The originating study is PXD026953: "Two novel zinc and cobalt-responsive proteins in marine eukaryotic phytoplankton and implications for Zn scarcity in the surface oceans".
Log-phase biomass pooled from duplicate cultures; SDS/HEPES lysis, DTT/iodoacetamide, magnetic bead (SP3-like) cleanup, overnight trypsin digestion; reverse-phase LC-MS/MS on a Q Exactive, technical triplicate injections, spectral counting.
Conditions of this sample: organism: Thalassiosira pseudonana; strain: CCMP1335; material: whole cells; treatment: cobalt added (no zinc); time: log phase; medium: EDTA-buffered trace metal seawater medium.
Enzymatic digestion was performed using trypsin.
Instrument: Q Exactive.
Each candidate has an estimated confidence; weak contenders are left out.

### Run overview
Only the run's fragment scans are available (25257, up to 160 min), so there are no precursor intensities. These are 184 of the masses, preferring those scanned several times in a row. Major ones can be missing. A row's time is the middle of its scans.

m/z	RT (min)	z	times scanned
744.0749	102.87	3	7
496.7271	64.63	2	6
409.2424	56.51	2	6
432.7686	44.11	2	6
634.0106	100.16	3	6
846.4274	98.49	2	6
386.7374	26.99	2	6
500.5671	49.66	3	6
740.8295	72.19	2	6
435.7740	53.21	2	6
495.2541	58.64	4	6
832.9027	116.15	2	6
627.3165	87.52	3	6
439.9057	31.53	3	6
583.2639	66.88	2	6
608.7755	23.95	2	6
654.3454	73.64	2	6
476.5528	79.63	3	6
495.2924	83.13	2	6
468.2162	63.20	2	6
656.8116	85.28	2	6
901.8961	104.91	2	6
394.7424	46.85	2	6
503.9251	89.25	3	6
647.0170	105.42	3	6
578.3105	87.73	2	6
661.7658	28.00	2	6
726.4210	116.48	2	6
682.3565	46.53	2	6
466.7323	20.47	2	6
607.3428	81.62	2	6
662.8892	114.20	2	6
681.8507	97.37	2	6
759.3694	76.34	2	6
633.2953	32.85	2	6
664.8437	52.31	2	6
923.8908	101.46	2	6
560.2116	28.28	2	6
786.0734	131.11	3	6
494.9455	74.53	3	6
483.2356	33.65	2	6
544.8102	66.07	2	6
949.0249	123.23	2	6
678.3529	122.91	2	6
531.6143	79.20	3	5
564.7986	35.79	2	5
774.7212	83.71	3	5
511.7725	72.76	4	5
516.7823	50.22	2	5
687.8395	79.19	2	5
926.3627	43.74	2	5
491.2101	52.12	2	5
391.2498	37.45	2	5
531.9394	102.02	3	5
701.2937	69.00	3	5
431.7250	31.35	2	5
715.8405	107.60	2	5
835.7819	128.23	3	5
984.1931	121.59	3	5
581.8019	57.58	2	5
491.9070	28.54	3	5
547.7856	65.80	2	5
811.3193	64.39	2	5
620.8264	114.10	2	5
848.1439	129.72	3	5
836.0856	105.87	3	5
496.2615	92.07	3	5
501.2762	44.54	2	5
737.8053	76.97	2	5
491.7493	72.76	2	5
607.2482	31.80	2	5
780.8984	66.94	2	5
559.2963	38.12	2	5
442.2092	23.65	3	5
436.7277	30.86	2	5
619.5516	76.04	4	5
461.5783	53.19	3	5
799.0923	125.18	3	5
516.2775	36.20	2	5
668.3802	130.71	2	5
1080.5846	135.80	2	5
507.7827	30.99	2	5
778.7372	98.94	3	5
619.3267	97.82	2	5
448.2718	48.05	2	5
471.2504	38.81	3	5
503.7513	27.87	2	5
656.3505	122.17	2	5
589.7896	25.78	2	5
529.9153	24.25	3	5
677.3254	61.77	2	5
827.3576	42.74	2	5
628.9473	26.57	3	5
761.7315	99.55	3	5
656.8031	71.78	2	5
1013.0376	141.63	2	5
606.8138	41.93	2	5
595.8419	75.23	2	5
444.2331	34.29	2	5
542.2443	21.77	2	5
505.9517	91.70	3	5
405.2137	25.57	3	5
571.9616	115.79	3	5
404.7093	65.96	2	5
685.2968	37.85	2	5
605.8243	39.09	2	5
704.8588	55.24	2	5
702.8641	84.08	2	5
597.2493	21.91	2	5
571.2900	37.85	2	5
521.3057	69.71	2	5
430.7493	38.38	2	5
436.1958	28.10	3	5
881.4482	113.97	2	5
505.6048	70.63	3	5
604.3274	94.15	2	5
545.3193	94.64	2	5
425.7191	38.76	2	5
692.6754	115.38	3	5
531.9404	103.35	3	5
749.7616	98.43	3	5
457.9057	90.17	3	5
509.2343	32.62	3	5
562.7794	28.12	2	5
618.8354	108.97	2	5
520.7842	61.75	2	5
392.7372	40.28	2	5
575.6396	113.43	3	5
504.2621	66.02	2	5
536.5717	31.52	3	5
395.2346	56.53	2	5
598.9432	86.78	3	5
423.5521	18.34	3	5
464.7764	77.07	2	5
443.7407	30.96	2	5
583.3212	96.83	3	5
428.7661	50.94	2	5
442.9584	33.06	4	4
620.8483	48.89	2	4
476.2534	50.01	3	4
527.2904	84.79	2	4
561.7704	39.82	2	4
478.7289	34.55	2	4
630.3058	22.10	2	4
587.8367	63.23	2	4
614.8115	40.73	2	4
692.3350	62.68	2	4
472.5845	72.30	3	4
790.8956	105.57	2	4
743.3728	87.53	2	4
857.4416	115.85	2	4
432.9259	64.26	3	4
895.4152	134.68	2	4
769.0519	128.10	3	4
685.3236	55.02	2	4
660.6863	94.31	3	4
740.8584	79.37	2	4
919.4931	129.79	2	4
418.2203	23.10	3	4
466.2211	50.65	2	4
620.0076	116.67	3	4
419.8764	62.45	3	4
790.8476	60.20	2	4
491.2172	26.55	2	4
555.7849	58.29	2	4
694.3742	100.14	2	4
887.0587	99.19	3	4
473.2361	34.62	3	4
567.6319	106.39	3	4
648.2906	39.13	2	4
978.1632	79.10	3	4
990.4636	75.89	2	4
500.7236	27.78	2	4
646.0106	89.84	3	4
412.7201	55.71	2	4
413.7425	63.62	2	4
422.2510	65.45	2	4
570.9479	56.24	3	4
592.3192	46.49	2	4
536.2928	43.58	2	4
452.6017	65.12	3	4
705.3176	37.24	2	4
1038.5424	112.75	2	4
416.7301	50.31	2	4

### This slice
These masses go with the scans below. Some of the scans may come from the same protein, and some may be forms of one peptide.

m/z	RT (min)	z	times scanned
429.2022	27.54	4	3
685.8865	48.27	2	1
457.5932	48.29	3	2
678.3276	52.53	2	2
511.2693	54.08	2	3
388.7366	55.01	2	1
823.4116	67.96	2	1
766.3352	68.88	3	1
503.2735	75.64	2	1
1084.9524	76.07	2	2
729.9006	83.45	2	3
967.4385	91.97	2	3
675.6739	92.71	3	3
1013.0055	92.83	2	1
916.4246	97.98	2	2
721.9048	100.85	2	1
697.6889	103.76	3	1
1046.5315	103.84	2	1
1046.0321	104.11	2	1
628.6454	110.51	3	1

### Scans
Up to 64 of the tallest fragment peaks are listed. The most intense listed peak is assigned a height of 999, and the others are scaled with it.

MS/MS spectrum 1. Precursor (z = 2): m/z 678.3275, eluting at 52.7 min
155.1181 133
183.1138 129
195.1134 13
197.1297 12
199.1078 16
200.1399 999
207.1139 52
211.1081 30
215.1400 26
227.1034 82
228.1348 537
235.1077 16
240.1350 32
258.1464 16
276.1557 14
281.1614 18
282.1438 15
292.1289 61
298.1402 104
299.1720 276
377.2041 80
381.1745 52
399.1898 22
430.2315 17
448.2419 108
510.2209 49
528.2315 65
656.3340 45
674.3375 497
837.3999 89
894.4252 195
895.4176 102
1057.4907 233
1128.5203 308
Likeliest peptide: NIAYGYPEATEK
Reliability: 99%
From: ABC transporter (THAPSDRAFT_22016, B8BWG8, Thalassiosira pseudonana)
Assigned peaks:
m/z 199.11: internal PE-28
m/z 200.14: a2
m/z 207.11: internal AY-28
m/z 211.11: b2-17
m/z 227.10: internal PE
m/z 228.13: b2
m/z 235.11: internal AY
m/z 258.15: y2-18
m/z 276.16: y2
m/z 281.16: b3-18
m/z 282.14: b3-17
m/z 292.13: internal AYG
m/z 298.14: internal PEA
m/z 299.17: b3
m/z 377.20: y3
m/z 399.19: internal PEAT
m/z 430.23: y4-18
m/z 448.24: y4
m/z 528.23: internal PEATE
m/z 674.34: y6
m/z 837.40: y7
m/z 894.43: y8
m/z 1057.49: y9
m/z 1128.52: y10

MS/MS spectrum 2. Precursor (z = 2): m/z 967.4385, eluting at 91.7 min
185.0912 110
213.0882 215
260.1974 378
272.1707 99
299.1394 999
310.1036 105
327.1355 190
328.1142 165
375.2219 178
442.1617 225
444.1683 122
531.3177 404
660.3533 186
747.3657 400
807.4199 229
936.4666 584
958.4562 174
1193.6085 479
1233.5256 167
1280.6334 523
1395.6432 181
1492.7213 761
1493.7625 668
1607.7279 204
Likeliest peptide: YYDPDSGSIEFEGVDLK
Reliability: 99%
From: ABC transporter (THAPSDRAFT_22016, B8BWG8, Thalassiosira pseudonana)
Assigned peaks:
m/z 185.09: internal DP-28
m/z 213.09: internal DP
m/z 260.20: y2
m/z 299.14: a2
m/z 327.14: b2
m/z 328.11: internal DPD
m/z 375.22: y3
m/z 442.16: b3
m/z 531.32: y5
m/z 660.35: y6
m/z 807.42: y7
m/z 936.47: y8
m/z 1193.61: y11
m/z 1280.63: y12
m/z 1395.64: y13
m/z 1492.72: y14
m/z 1607.73: y15

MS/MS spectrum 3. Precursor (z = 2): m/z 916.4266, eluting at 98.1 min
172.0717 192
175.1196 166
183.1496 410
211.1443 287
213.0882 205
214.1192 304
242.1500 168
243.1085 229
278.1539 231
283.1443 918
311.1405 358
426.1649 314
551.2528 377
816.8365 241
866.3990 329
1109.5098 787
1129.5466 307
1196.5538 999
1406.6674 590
Likeliest peptide: FYDPLSGSVSLDGTDMK
Reliability: 90%
From: ABC transporter (THAPSDRAFT_22016, B8BWG8, Thalassiosira pseudonana)
Assigned peaks:
m/z 183.15: internal PL-28
m/z 211.14: internal PL
m/z 213.09: internal DP
m/z 278.15: y2
m/z 283.14: a2
m/z 311.14: b2
m/z 426.16: b3
m/z 551.25: y5
m/z 866.40: y8
m/z 1109.51: y11
m/z 1196.55: y12
m/z 1406.67: y14

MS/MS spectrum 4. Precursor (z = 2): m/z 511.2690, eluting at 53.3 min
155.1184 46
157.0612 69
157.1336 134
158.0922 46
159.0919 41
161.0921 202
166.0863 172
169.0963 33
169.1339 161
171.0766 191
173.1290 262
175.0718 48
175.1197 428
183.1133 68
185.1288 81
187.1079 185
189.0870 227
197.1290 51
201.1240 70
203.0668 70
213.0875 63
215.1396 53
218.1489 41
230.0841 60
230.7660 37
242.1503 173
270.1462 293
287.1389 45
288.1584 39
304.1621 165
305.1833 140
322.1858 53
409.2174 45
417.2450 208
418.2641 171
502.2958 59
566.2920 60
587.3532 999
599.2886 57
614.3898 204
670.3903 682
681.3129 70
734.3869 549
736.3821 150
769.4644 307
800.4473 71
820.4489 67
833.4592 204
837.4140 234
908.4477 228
Likeliest peptide: STVM(+15.99)GLIER
Reliability: 99%
From: ABC transporter (THAPSDRAFT_22016, B8BWG8, Thalassiosira pseudonana)
Assigned peaks:
m/z 158.09: y1-17
m/z 161.09: a2
m/z 171.08: b2-18
m/z 173.13: internal TV-28
m/z 175.12: y1
m/z 183.11: internal TV-18
m/z 189.09: b2
m/z 201.12: internal TV
m/z 270.15: b3-18
m/z 287.14: y2-17
m/z 288.16: b3
m/z 304.16: y2
m/z 417.25: y3
m/z 587.35: y5
m/z 670.39: y6-64
m/z 734.39: y6
m/z 833.46: y7

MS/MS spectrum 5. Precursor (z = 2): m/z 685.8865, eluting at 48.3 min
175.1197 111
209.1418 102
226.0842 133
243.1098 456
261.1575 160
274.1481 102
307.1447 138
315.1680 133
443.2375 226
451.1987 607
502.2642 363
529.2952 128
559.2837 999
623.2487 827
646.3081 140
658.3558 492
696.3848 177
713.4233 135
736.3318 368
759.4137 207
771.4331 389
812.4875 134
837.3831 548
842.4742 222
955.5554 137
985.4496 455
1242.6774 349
Likeliest peptide: KGETLALVGPSGGGK
Reliability: 99%
From: ABC transporter (THAPSDRAFT_22016, B8BWG8, Thalassiosira pseudonana)
Assigned peaks:
m/z 261.16: y3
m/z 315.17: b3
m/z 502.26: y6
m/z 529.30: b5
m/z 559.28: y7
m/z 658.36: y8
m/z 696.38: b7-17
m/z 713.42: b7
m/z 771.43: y9
m/z 812.49: b8
m/z 842.47: y10
m/z 955.56: y11
m/z 1242.68: y14

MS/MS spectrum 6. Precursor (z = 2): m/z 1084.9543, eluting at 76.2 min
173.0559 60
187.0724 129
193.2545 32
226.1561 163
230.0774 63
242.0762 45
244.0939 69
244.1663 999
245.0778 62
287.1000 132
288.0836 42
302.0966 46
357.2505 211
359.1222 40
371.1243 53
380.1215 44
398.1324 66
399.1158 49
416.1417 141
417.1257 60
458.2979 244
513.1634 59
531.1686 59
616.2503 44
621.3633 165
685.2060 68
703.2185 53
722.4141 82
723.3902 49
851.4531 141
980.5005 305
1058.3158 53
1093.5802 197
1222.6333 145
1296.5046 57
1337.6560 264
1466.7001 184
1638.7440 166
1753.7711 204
Likeliest peptide: DGGGEDGDEDELEETYTLPK
Reliability: 99%
From: ABC transporter (THAPSDRAFT_22016, B8BWG8, Thalassiosira pseudonana)
Assigned peaks:
m/z 173.06: b2
m/z 187.07: internal GE
m/z 226.16: y2-18
m/z 230.08: b3
m/z 244.09: internal GGE
m/z 244.17: y2
m/z 245.08: internal ED
m/z 287.10: b4
m/z 288.08: internal DGD
m/z 302.10: internal GED
m/z 357.25: y3
m/z 359.12: internal GGED
m/z 398.13: b5-18
m/z 416.14: b5
m/z 417.13: internal EDGD
m/z 458.30: y4
m/z 513.16: b6-18
m/z 531.17: b6
m/z 621.36: y5
m/z 685.21: b8-18
m/z 703.22: b8
m/z 722.41: y6
m/z 851.45: y7
m/z 980.50: y8
m/z 1058.32: b11-18
m/z 1093.58: y9
m/z 1222.63: y10
m/z 1337.66: y11
m/z 1466.70: y12
m/z 1638.74: y14
m/z 1753.77: y15

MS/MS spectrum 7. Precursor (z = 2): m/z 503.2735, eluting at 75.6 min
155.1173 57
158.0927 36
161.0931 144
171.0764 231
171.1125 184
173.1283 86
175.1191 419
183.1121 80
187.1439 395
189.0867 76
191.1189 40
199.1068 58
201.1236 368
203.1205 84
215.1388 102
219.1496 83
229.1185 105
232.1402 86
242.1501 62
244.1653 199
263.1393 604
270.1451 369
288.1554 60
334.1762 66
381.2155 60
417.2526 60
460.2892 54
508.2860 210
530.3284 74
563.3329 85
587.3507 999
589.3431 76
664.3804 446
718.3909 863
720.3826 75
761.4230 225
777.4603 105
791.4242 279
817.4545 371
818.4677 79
Against scan 4, this peptide measures about 15.99 Da lighter. The peaks in common include that scan's b2, b3, y1 and y5. Moved by the same mass: scan 4's y6 to 718.39, y7 to 817.45.
Likeliest peptide: STVMGLIER
Reliability: 99%
From: ABC transporter (THAPSDRAFT_22016, B8BWG8, Thalassiosira pseudonana)
Assigned peaks:
m/z 158.09: y1-17
m/z 161.09: a2
m/z 171.08: b2-18
m/z 171.11: internal GL
m/z 173.13: internal TV-28
m/z 175.12: y1
m/z 183.11: internal TV-18
m/z 189.09: b2
m/z 201.12: internal TV
m/z 270.15: b3-18
m/z 288.16: b3
m/z 530.33: y4
m/z 587.35: y5
m/z 718.39: y6
m/z 817.45: y7

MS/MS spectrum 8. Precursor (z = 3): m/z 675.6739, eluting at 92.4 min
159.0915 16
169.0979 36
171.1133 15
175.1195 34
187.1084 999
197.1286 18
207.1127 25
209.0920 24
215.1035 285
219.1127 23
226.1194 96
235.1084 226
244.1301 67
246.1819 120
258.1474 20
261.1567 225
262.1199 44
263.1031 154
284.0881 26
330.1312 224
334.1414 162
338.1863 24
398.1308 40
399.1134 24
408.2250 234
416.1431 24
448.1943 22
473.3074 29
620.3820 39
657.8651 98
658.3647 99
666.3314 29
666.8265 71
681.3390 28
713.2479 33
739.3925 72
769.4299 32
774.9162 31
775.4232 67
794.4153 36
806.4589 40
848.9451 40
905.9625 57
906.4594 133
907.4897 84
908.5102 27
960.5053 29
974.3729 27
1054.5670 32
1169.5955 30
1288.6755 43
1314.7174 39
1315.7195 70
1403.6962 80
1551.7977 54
Likeliest peptide: DVDFAYPTRPDNLIFNK
Reliability: 99%
From: ABC transporter (THAPSDRAFT_22016, B8BWG8, Thalassiosira pseudonana)
Assigned peaks:
m/z 187.11: a2
m/z 207.11: internal AY-28
m/z 215.10: b2
m/z 219.11: internal FA
m/z 235.11: internal AY
m/z 244.13: y2-17
m/z 261.16: y2
m/z 262.12: internal FN
m/z 263.10: internal DF
m/z 330.13: b3
m/z 334.14: internal DFA
m/z 408.23: y3
m/z 657.87: y11(2+)
m/z 658.36: y11(2+) M+1
m/z 739.39: y12(2+)
m/z 774.92: y13(2+)
m/z 905.96: y15(2+)
m/z 1314.72: y11

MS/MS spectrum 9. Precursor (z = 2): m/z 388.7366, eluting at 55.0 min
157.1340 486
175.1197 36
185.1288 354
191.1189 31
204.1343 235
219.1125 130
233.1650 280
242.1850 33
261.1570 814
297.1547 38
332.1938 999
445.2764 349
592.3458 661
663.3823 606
Likeliest peptide: IAFIAGGK
Reliability: 99%
From: ABC transporter (THAPSDRAFT_22016, B8BWG8, Thalassiosira pseudonana)
Assigned peaks:
m/z 157.13: a2
m/z 185.13: b2
m/z 191.12: internal AF-28
m/z 204.13: y2
m/z 219.11: internal AF
m/z 261.16: y3
m/z 332.19: b3
m/z 445.28: b4
m/z 592.35: y6
m/z 663.38: y7

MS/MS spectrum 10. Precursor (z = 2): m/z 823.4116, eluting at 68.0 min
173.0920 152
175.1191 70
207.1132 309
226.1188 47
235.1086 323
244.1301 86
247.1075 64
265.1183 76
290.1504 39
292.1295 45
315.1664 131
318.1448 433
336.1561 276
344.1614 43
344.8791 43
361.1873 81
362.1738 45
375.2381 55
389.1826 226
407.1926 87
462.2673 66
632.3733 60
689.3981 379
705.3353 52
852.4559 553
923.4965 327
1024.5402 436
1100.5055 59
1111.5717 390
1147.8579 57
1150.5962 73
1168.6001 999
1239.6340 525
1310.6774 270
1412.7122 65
Likeliest peptide: AYTAAGSTAYGAVSSIR
Reliability: 99%
From: ABC transporter (THAPSDRAFT_22016, B8BWG8, Thalassiosira pseudonana)
Assigned peaks:
m/z 173.09: internal TA
m/z 175.12: y1
m/z 207.11: a2
m/z 226.12: internal TAA-18
m/z 235.11: b2
m/z 244.13: internal TAA
m/z 247.11: internal YT-18
m/z 265.12: internal YT
m/z 292.13: internal AYG
m/z 315.17: internal GAVS
m/z 318.14: b3-18
m/z 336.16: b3
m/z 375.24: y3
m/z 389.18: b4-18
m/z 407.19: b4
m/z 462.27: y4
m/z 632.37: y6
m/z 689.40: y7
m/z 852.46: y8
m/z 923.50: y9
m/z 1024.54: y10
m/z 1111.57: y11
m/z 1150.60: y12-18
m/z 1168.60: y12
m/z 1239.63: y13
m/z 1310.68: y14

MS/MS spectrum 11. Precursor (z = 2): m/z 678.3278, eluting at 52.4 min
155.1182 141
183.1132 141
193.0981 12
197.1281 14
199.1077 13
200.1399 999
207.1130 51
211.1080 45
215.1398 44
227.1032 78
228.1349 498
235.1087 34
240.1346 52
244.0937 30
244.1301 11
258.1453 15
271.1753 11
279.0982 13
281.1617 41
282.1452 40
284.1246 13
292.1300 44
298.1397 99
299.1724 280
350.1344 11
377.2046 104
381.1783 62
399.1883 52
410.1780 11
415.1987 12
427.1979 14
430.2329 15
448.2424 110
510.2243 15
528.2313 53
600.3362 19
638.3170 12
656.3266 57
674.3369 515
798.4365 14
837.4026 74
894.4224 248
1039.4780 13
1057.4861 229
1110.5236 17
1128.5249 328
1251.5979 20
The same precursor as scan 1 and at about the same time. Recurring here: scan 1's b3, y3, y4, y6, y7, y8, y9 and y10.
Likeliest peptide: NIAYGYPEATEK
Reliability: 99%
From: ABC transporter (THAPSDRAFT_22016, B8BWG8, Thalassiosira pseudonana)
Assigned peaks:
m/z 199.11: internal PE-28
m/z 200.14: a2
m/z 207.11: internal AY-28
m/z 211.11: b2-17
m/z 227.10: internal PE
m/z 228.13: b2
m/z 235.11: internal AY
m/z 258.15: y2-18
m/z 271.18: a3
m/z 281.16: b3-18
m/z 282.15: b3-17
m/z 292.13: internal AYG
m/z 298.14: internal PEA
m/z 299.17: b3
m/z 377.20: y3
m/z 399.19: internal PEAT
m/z 430.23: y4-18
m/z 448.24: y4
m/z 528.23: internal PEATE
m/z 656.33: y6-18
m/z 674.34: y6
m/z 837.40: y7
m/z 894.42: y8
m/z 1039.48: y9-18
m/z 1057.49: y9
m/z 1110.52: y10-18
m/z 1128.52: y10

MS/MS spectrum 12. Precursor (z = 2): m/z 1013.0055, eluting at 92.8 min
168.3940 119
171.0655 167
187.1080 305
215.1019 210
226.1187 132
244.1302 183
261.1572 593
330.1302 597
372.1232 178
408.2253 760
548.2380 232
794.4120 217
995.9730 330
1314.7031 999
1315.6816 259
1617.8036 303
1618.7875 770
The same neutral mass as scan 8, at another charge and at about the same time. Shared peaks include that scan's b2, b3, y2, y3 and y11.
Likeliest peptide: DVDFAYPTRPDNLIFNK
Reliability: 90%
From: ABC transporter (THAPSDRAFT_22016, B8BWG8, Thalassiosira pseudonana)
Assigned peaks:
m/z 187.11: a2
m/z 215.10: b2
m/z 244.13: y2-17
m/z 261.16: y2
m/z 330.13: b3
m/z 408.23: y3
m/z 548.24: b5
m/z 1314.70: y11
m/z 1617.80: b14

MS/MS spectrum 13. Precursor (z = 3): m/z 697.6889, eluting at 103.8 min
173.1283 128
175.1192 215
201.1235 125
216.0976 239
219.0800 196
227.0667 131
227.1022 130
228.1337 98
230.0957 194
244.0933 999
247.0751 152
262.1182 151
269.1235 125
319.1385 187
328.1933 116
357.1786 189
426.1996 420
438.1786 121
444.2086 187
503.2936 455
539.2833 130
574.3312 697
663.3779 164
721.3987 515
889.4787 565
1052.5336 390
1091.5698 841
Likeliest peptide: DQISIVSQEPC(+57.02)LFAGTIGR
Reliability: 90%
From: ABC transporter (THAPSDRAFT_22016, B8BWG8, Thalassiosira pseudonana)
Assigned peaks:
m/z 173.13: internal IS-28
m/z 175.12: y1
m/z 201.12: internal IS
m/z 216.10: a2
m/z 227.07: b2-17
m/z 227.10: internal EP
m/z 244.09: b2
m/z 357.18: b3
m/z 426.20: b4-18
m/z 444.21: b4
m/z 503.29: y5
m/z 539.28: b5-18
m/z 574.33: y6
m/z 721.40: y7
m/z 1091.57: y10

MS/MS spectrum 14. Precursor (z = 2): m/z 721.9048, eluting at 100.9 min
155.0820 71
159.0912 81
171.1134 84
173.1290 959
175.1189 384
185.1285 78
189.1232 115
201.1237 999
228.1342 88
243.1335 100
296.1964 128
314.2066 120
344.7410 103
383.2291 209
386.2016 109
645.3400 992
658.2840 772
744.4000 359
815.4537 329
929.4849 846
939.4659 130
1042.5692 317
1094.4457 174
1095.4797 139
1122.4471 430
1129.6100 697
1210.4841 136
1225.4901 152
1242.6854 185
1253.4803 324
Likeliest peptide: TVLSLNAVPEMIR
Reliability: 99%
From: ABC transporter (THAPSDRAFT_22016, B8BWG8, Thalassiosira pseudonana)
Assigned peaks:
m/z 171.11: internal AV
m/z 173.13: a2
m/z 175.12: y1
m/z 201.12: b2
m/z 228.13: internal LN
m/z 296.20: b3-18
m/z 314.21: b3
m/z 383.23: b4-18
m/z 386.20: internal SLNA
m/z 645.34: y5
m/z 744.40: y6
m/z 815.45: y7
m/z 929.48: y8
m/z 1042.57: y9
m/z 1129.61: y10
m/z 1242.69: y11

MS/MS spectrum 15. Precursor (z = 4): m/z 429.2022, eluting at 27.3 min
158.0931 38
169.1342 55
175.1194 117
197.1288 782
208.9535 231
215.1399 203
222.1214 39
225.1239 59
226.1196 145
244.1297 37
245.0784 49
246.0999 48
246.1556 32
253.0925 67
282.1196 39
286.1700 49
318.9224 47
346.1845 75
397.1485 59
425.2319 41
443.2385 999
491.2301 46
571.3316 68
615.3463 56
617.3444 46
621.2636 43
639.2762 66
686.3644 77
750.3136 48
Likeliest peptide: EIGSHDELM(+15.99)DKPNGR
Reliability: 99%
From: ABC transporter (THAPSDRAFT_22016, B8BWG8, Thalassiosira pseudonana)
Assigned peaks:
m/z 158.09: y1-17
m/z 175.12: y1
m/z 215.14: a2
m/z 222.12: y4(2+)
m/z 225.12: b2-18
m/z 244.13: internal DK
m/z 245.08: internal DE
m/z 253.09: internal HD
m/z 282.12: internal GSH
m/z 286.17: y5(2+)
m/z 346.18: y3
m/z 397.15: internal GSHD
m/z 443.24: y4
m/z 491.23: y13(3+)
m/z 571.33: y5
m/z 621.26: b6-18
m/z 639.28: b6
m/z 686.36: y6
m/z 750.31: b7-18

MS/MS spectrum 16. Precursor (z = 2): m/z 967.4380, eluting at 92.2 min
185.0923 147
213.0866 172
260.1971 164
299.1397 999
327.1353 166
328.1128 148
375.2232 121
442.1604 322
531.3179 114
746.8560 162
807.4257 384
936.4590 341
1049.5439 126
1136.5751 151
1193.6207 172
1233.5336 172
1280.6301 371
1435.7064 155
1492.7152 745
The same precursor as scan 2. Shared peaks include that scan's y2, y3, y5, y7, y8, y11, y12 and y14.
Likeliest peptide: YYDPDSGSIEFEGVDLK
Reliability: 99%
From: ABC transporter (THAPSDRAFT_22016, B8BWG8, Thalassiosira pseudonana)
Assigned peaks:
m/z 185.09: internal DP-28
m/z 213.09: internal DP
m/z 260.20: y2
m/z 299.14: a2
m/z 327.14: b2
m/z 328.11: internal DPD
m/z 375.22: y3
m/z 442.16: b3
m/z 531.32: y5
m/z 746.86: y14(2+)
m/z 807.43: y7
m/z 936.46: y8
m/z 1049.54: y9
m/z 1136.58: y10
m/z 1193.62: y11
m/z 1280.63: y12
m/z 1492.72: y14

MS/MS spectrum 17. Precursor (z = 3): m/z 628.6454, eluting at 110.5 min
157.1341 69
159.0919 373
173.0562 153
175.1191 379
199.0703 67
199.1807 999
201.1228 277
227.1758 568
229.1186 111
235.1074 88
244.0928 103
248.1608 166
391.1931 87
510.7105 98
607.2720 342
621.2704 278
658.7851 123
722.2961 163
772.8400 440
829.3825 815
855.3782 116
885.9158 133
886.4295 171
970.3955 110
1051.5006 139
Likeliest peptide: ILLLDEATSALDSESER with a sodium ion in place of a proton (+21.982 Da) (unlocalised)
Reliability: 90%
From: ABC transporter (THAPSDRAFT_22016, B8BWG8, Thalassiosira pseudonana)
Assigned peaks:
m/z 175.12: y1
m/z 199.18: a2
m/z 201.12: internal LD-28
m/z 227.18: b2
m/z 229.12: internal LD
m/z 391.19: y3
m/z 607.27: y5
m/z 658.79: y12(2+)
m/z 722.30: y6
m/z 772.84: y14(2+)
m/z 829.38: y15(2+)
m/z 885.92: y16(2+)

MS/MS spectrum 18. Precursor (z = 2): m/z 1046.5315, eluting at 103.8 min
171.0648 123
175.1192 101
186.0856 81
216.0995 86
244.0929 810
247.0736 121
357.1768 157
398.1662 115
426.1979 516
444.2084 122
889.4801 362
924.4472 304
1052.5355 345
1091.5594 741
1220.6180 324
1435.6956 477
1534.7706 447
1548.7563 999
Likeliest peptide: DQISIVSQEPC(+57.02)LFAGTIGR as its M+1 isotope
Reliability: 90%
From: ABC transporter (THAPSDRAFT_22016, B8BWG8, Thalassiosira pseudonana)
Assigned peaks:
m/z 175.12: y1
m/z 216.10: a2
m/z 244.09: b2
m/z 357.18: b3
m/z 426.20: b4-18
m/z 444.21: b4
m/z 1091.56: y10
m/z 1220.62: y11
m/z 1435.70: y13
m/z 1534.77: y14

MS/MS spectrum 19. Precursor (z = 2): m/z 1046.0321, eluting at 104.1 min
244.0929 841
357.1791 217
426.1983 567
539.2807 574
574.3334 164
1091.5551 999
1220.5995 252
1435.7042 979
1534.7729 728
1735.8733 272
The same neutral mass as scan 13, at another charge and at about the same time. The peaks in common include that scan's b2, b3, y6 and y10.
Likeliest peptide: DQISIVSQEPC(+57.02)LFAGTIGR
Reliability: 90%
From: ABC transporter (THAPSDRAFT_22016, B8BWG8, Thalassiosira pseudonana)
Assigned peaks:
m/z 244.09: b2
m/z 357.18: b3
m/z 426.20: b4-18
m/z 539.28: b5-18
m/z 574.33: y6
m/z 1091.56: y10
m/z 1220.60: y11
m/z 1435.70: y13
m/z 1534.77: y14

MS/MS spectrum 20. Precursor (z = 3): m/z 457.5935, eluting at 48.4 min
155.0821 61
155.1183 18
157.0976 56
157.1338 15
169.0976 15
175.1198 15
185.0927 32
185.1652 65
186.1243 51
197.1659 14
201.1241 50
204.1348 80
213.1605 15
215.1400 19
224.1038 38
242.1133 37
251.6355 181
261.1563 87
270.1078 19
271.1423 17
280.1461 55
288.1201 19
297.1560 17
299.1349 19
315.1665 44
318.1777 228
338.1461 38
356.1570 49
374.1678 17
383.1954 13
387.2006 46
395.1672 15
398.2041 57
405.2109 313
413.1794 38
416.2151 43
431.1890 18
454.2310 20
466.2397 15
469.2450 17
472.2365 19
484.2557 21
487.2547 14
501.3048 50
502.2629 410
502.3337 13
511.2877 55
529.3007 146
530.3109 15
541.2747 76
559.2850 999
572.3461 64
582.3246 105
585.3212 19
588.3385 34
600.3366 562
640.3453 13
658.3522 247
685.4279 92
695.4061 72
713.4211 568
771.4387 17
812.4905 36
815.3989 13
Same neutral mass as scan 5, at another charge and at about the same time. Shared peaks include that scan's b5, b7, b8, y3, y6, y7, y8 and y9.
Likeliest peptide: KGETLALVGPSGGGK
Reliability: 99%
From: ABC transporter (THAPSDRAFT_22016, B8BWG8, Thalassiosira pseudonana)
Assigned peaks:
m/z 155.08: internal GP
m/z 157.10: internal VG
m/z 169.10: b2-17
m/z 185.09: internal PS
m/z 185.17: internal LV-28
m/z 186.12: b2
m/z 204.13: y2
m/z 213.16: internal LV
m/z 215.14: internal TL
m/z 224.10: internal GPS-18
m/z 242.11: internal GPS
m/z 251.64: y6(2+)
m/z 261.16: y3
m/z 270.11: internal GET-18
m/z 271.14: y7-18(2+)
m/z 280.15: y7(2+)
m/z 288.12: internal GET
m/z 297.16: b3-18
m/z 299.13: internal GPSG
m/z 315.17: b3
m/z 318.18: y4
m/z 356.16: internal PSGGG
m/z 387.20: y5-18
m/z 398.20: b4-18
m/z 405.21: y5
m/z 416.22: b4
m/z 484.26: y6-18
m/z 501.30: a5
m/z 502.26: y6
m/z 511.29: b5-18
m/z 529.30: b5
m/z 541.27: y7-18
m/z 559.29: y7
m/z 572.35: a6
m/z 582.32: b6-18
m/z 600.34: b6
m/z 640.35: y8-18
m/z 658.35: y8
m/z 685.43: a7
m/z 695.41: b7-18
m/z 713.42: b7
m/z 771.44: y9
m/z 812.49: b8

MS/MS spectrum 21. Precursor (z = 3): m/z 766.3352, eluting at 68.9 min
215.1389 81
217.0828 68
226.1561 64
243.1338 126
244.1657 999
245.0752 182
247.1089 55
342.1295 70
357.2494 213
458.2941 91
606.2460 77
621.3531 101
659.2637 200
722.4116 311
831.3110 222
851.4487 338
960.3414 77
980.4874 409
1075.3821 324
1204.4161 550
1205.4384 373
Compared with scan 6, the neutral mass is about 128.09 Da heavier. The peaks in common include scan 6's y2, y3, y4, y5, y6, y7 and y8. Moved by the same mass: scan 6's b6 to 659.26 (b7 here), b8 to 831.31 (b9 here).
Likeliest peptide: KDGGGEDGDEDELEETYTLPK
Reliability: 99%
From: ABC transporter (THAPSDRAFT_22016, B8BWG8, Thalassiosira pseudonana)
Assigned peaks:
m/z 215.14: internal TL
m/z 217.08: internal ED-28
m/z 226.16: y2-18
m/z 243.13: internal EL
m/z 244.17: y2
m/z 245.08: internal ED
m/z 357.25: y3
m/z 458.29: y4
m/z 621.35: y5
m/z 659.26: b7
m/z 722.41: y6
m/z 831.31: b9
m/z 851.45: y7
m/z 960.34: b10
m/z 980.49: y8
m/z 1075.38: b11
m/z 1204.42: b12

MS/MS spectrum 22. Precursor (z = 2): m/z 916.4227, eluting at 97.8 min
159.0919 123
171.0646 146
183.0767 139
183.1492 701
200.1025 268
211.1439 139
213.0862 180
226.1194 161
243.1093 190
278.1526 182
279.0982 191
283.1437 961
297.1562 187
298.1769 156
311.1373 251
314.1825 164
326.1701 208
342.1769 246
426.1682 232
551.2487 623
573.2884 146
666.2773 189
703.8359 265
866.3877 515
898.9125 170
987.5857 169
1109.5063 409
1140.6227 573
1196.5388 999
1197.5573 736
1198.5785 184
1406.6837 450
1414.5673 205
The same precursor as scan 3 and at about the same time. Recurring here: scan 3's b2, b3, y2, y5, y8, y11, y12 and y14.
Likeliest peptide: FYDPLSGSVSLDGTDMK
Reliability: 99%
From: ABC transporter (THAPSDRAFT_22016, B8BWG8, Thalassiosira pseudonana)
Assigned peaks:
m/z 183.15: internal PL-28
m/z 211.14: internal PL
m/z 213.09: internal DP
m/z 278.15: y2
m/z 279.10: internal YD
m/z 283.14: a2
m/z 298.18: internal PLS
m/z 311.14: b2
m/z 326.17: internal DPL
m/z 426.17: b3
m/z 551.25: y5
m/z 666.28: y6
m/z 703.84: y14(2+)
m/z 866.39: y8
m/z 1109.51: y11
m/z 1196.54: y12
m/z 1406.68: y14

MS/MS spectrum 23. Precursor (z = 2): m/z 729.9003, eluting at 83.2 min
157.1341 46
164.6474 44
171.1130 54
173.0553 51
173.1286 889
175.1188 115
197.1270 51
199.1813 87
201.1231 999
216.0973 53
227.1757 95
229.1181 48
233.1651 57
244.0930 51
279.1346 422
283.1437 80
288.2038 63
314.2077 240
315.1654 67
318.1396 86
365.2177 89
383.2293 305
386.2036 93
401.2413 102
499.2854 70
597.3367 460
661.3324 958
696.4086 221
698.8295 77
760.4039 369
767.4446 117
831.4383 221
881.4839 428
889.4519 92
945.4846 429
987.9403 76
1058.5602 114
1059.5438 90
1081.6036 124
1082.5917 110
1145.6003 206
Against scan 14, the neutral mass is about 15.99 Da heavier. The peaks in common include scan 14's b2, b3 and y1. Shifted by that mass: scan 14's y5 to 661.33, y6 to 760.40, y7 to 831.44, y8 to 945.48, y9 to 1058.56.
Likeliest peptide: TVLSLNAVPEM(+15.99)IR
Reliability: 99%
From: ABC transporter (THAPSDRAFT_22016, B8BWG8, Thalassiosira pseudonana)
Assigned peaks:
m/z 171.11: internal AV
m/z 173.13: a2
m/z 175.12: y1
m/z 197.13: internal VP
m/z 201.12: b2
m/z 288.20: y2
m/z 314.21: b3
m/z 315.17: internal SLN
m/z 383.23: b4-18
m/z 386.20: internal SLNA
m/z 401.24: b4
m/z 597.34: y5-64
m/z 661.33: y5
m/z 696.41: y6-64
m/z 760.40: y6
m/z 767.44: y7-64
m/z 831.44: y7
m/z 881.48: y8-64
m/z 945.48: y8
m/z 1058.56: y9
m/z 1081.60: y10-64
m/z 1145.60: y10

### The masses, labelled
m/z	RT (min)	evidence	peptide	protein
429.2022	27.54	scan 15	EIGSHDELM(+15.99)DKPNGR	ABC transporter (B8BWG8)
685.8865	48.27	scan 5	KGETLALVGPSGGGK	ABC transporter (B8BWG8)
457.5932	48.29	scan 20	KGETLALVGPSGGGK	ABC transporter (B8BWG8)
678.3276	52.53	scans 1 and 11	NIAYGYPEATEK	ABC transporter (B8BWG8)
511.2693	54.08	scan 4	STVM(+15.99)GLIER	ABC transporter (B8BWG8)
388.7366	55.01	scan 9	IAFIAGGK	ABC transporter (B8BWG8)
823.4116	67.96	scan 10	AYTAAGSTAYGAVSSIR	ABC transporter (B8BWG8)
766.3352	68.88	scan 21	KDGGGEDGDEDELEETYTLPK	ABC transporter (B8BWG8)
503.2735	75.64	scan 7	STVMGLIER	ABC transporter (B8BWG8)
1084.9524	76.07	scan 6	DGGGEDGDEDELEETYTLPK	ABC transporter (B8BWG8)
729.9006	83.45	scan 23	TVLSLNAVPEM(+15.99)IR	ABC transporter (B8BWG8)
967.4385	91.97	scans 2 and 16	YYDPDSGSIEFEGVDLK	ABC transporter (B8BWG8)
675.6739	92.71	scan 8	DVDFAYPTRPDNLIFNK	ABC transporter (B8BWG8)
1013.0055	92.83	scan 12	DVDFAYPTRPDNLIFNK	ABC transporter (B8BWG8)
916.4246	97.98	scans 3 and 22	FYDPLSGSVSLDGTDMK	ABC transporter (B8BWG8)
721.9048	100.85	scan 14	TVLSLNAVPEMIR	ABC transporter (B8BWG8)
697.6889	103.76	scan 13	DQISIVSQEPC(+57.02)LFAGTIGR	ABC transporter (B8BWG8)
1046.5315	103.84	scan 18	DQISIVSQEPC(+57.02)LFAGTIGR as its M+1 isotope	ABC transporter (B8BWG8)
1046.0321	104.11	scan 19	DQISIVSQEPC(+57.02)LFAGTIGR	ABC transporter (B8BWG8)
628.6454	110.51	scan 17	ILLLDEATSALDSESER + a sodium ion in place of a proton (+21.982 Da) (site open)	ABC transporter (B8BWG8)

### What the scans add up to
- Scans 1, 2, 3, 4, 5, 6, 7, 8, 9, 10, 11, 12, 13, 14, 15, 16, 17, 18, 19, 20, 21, 22 and 23: 14 peptides of ABC transporter (THAPSDRAFT_22016, B8BWG8, Thalassiosira pseudonana). These scans cover residues 320-349, 480-500, 524-540, 571-587, 847-887, 896-926, 979-995, 1028-1035 and 1038-1052 of its 1460 residues.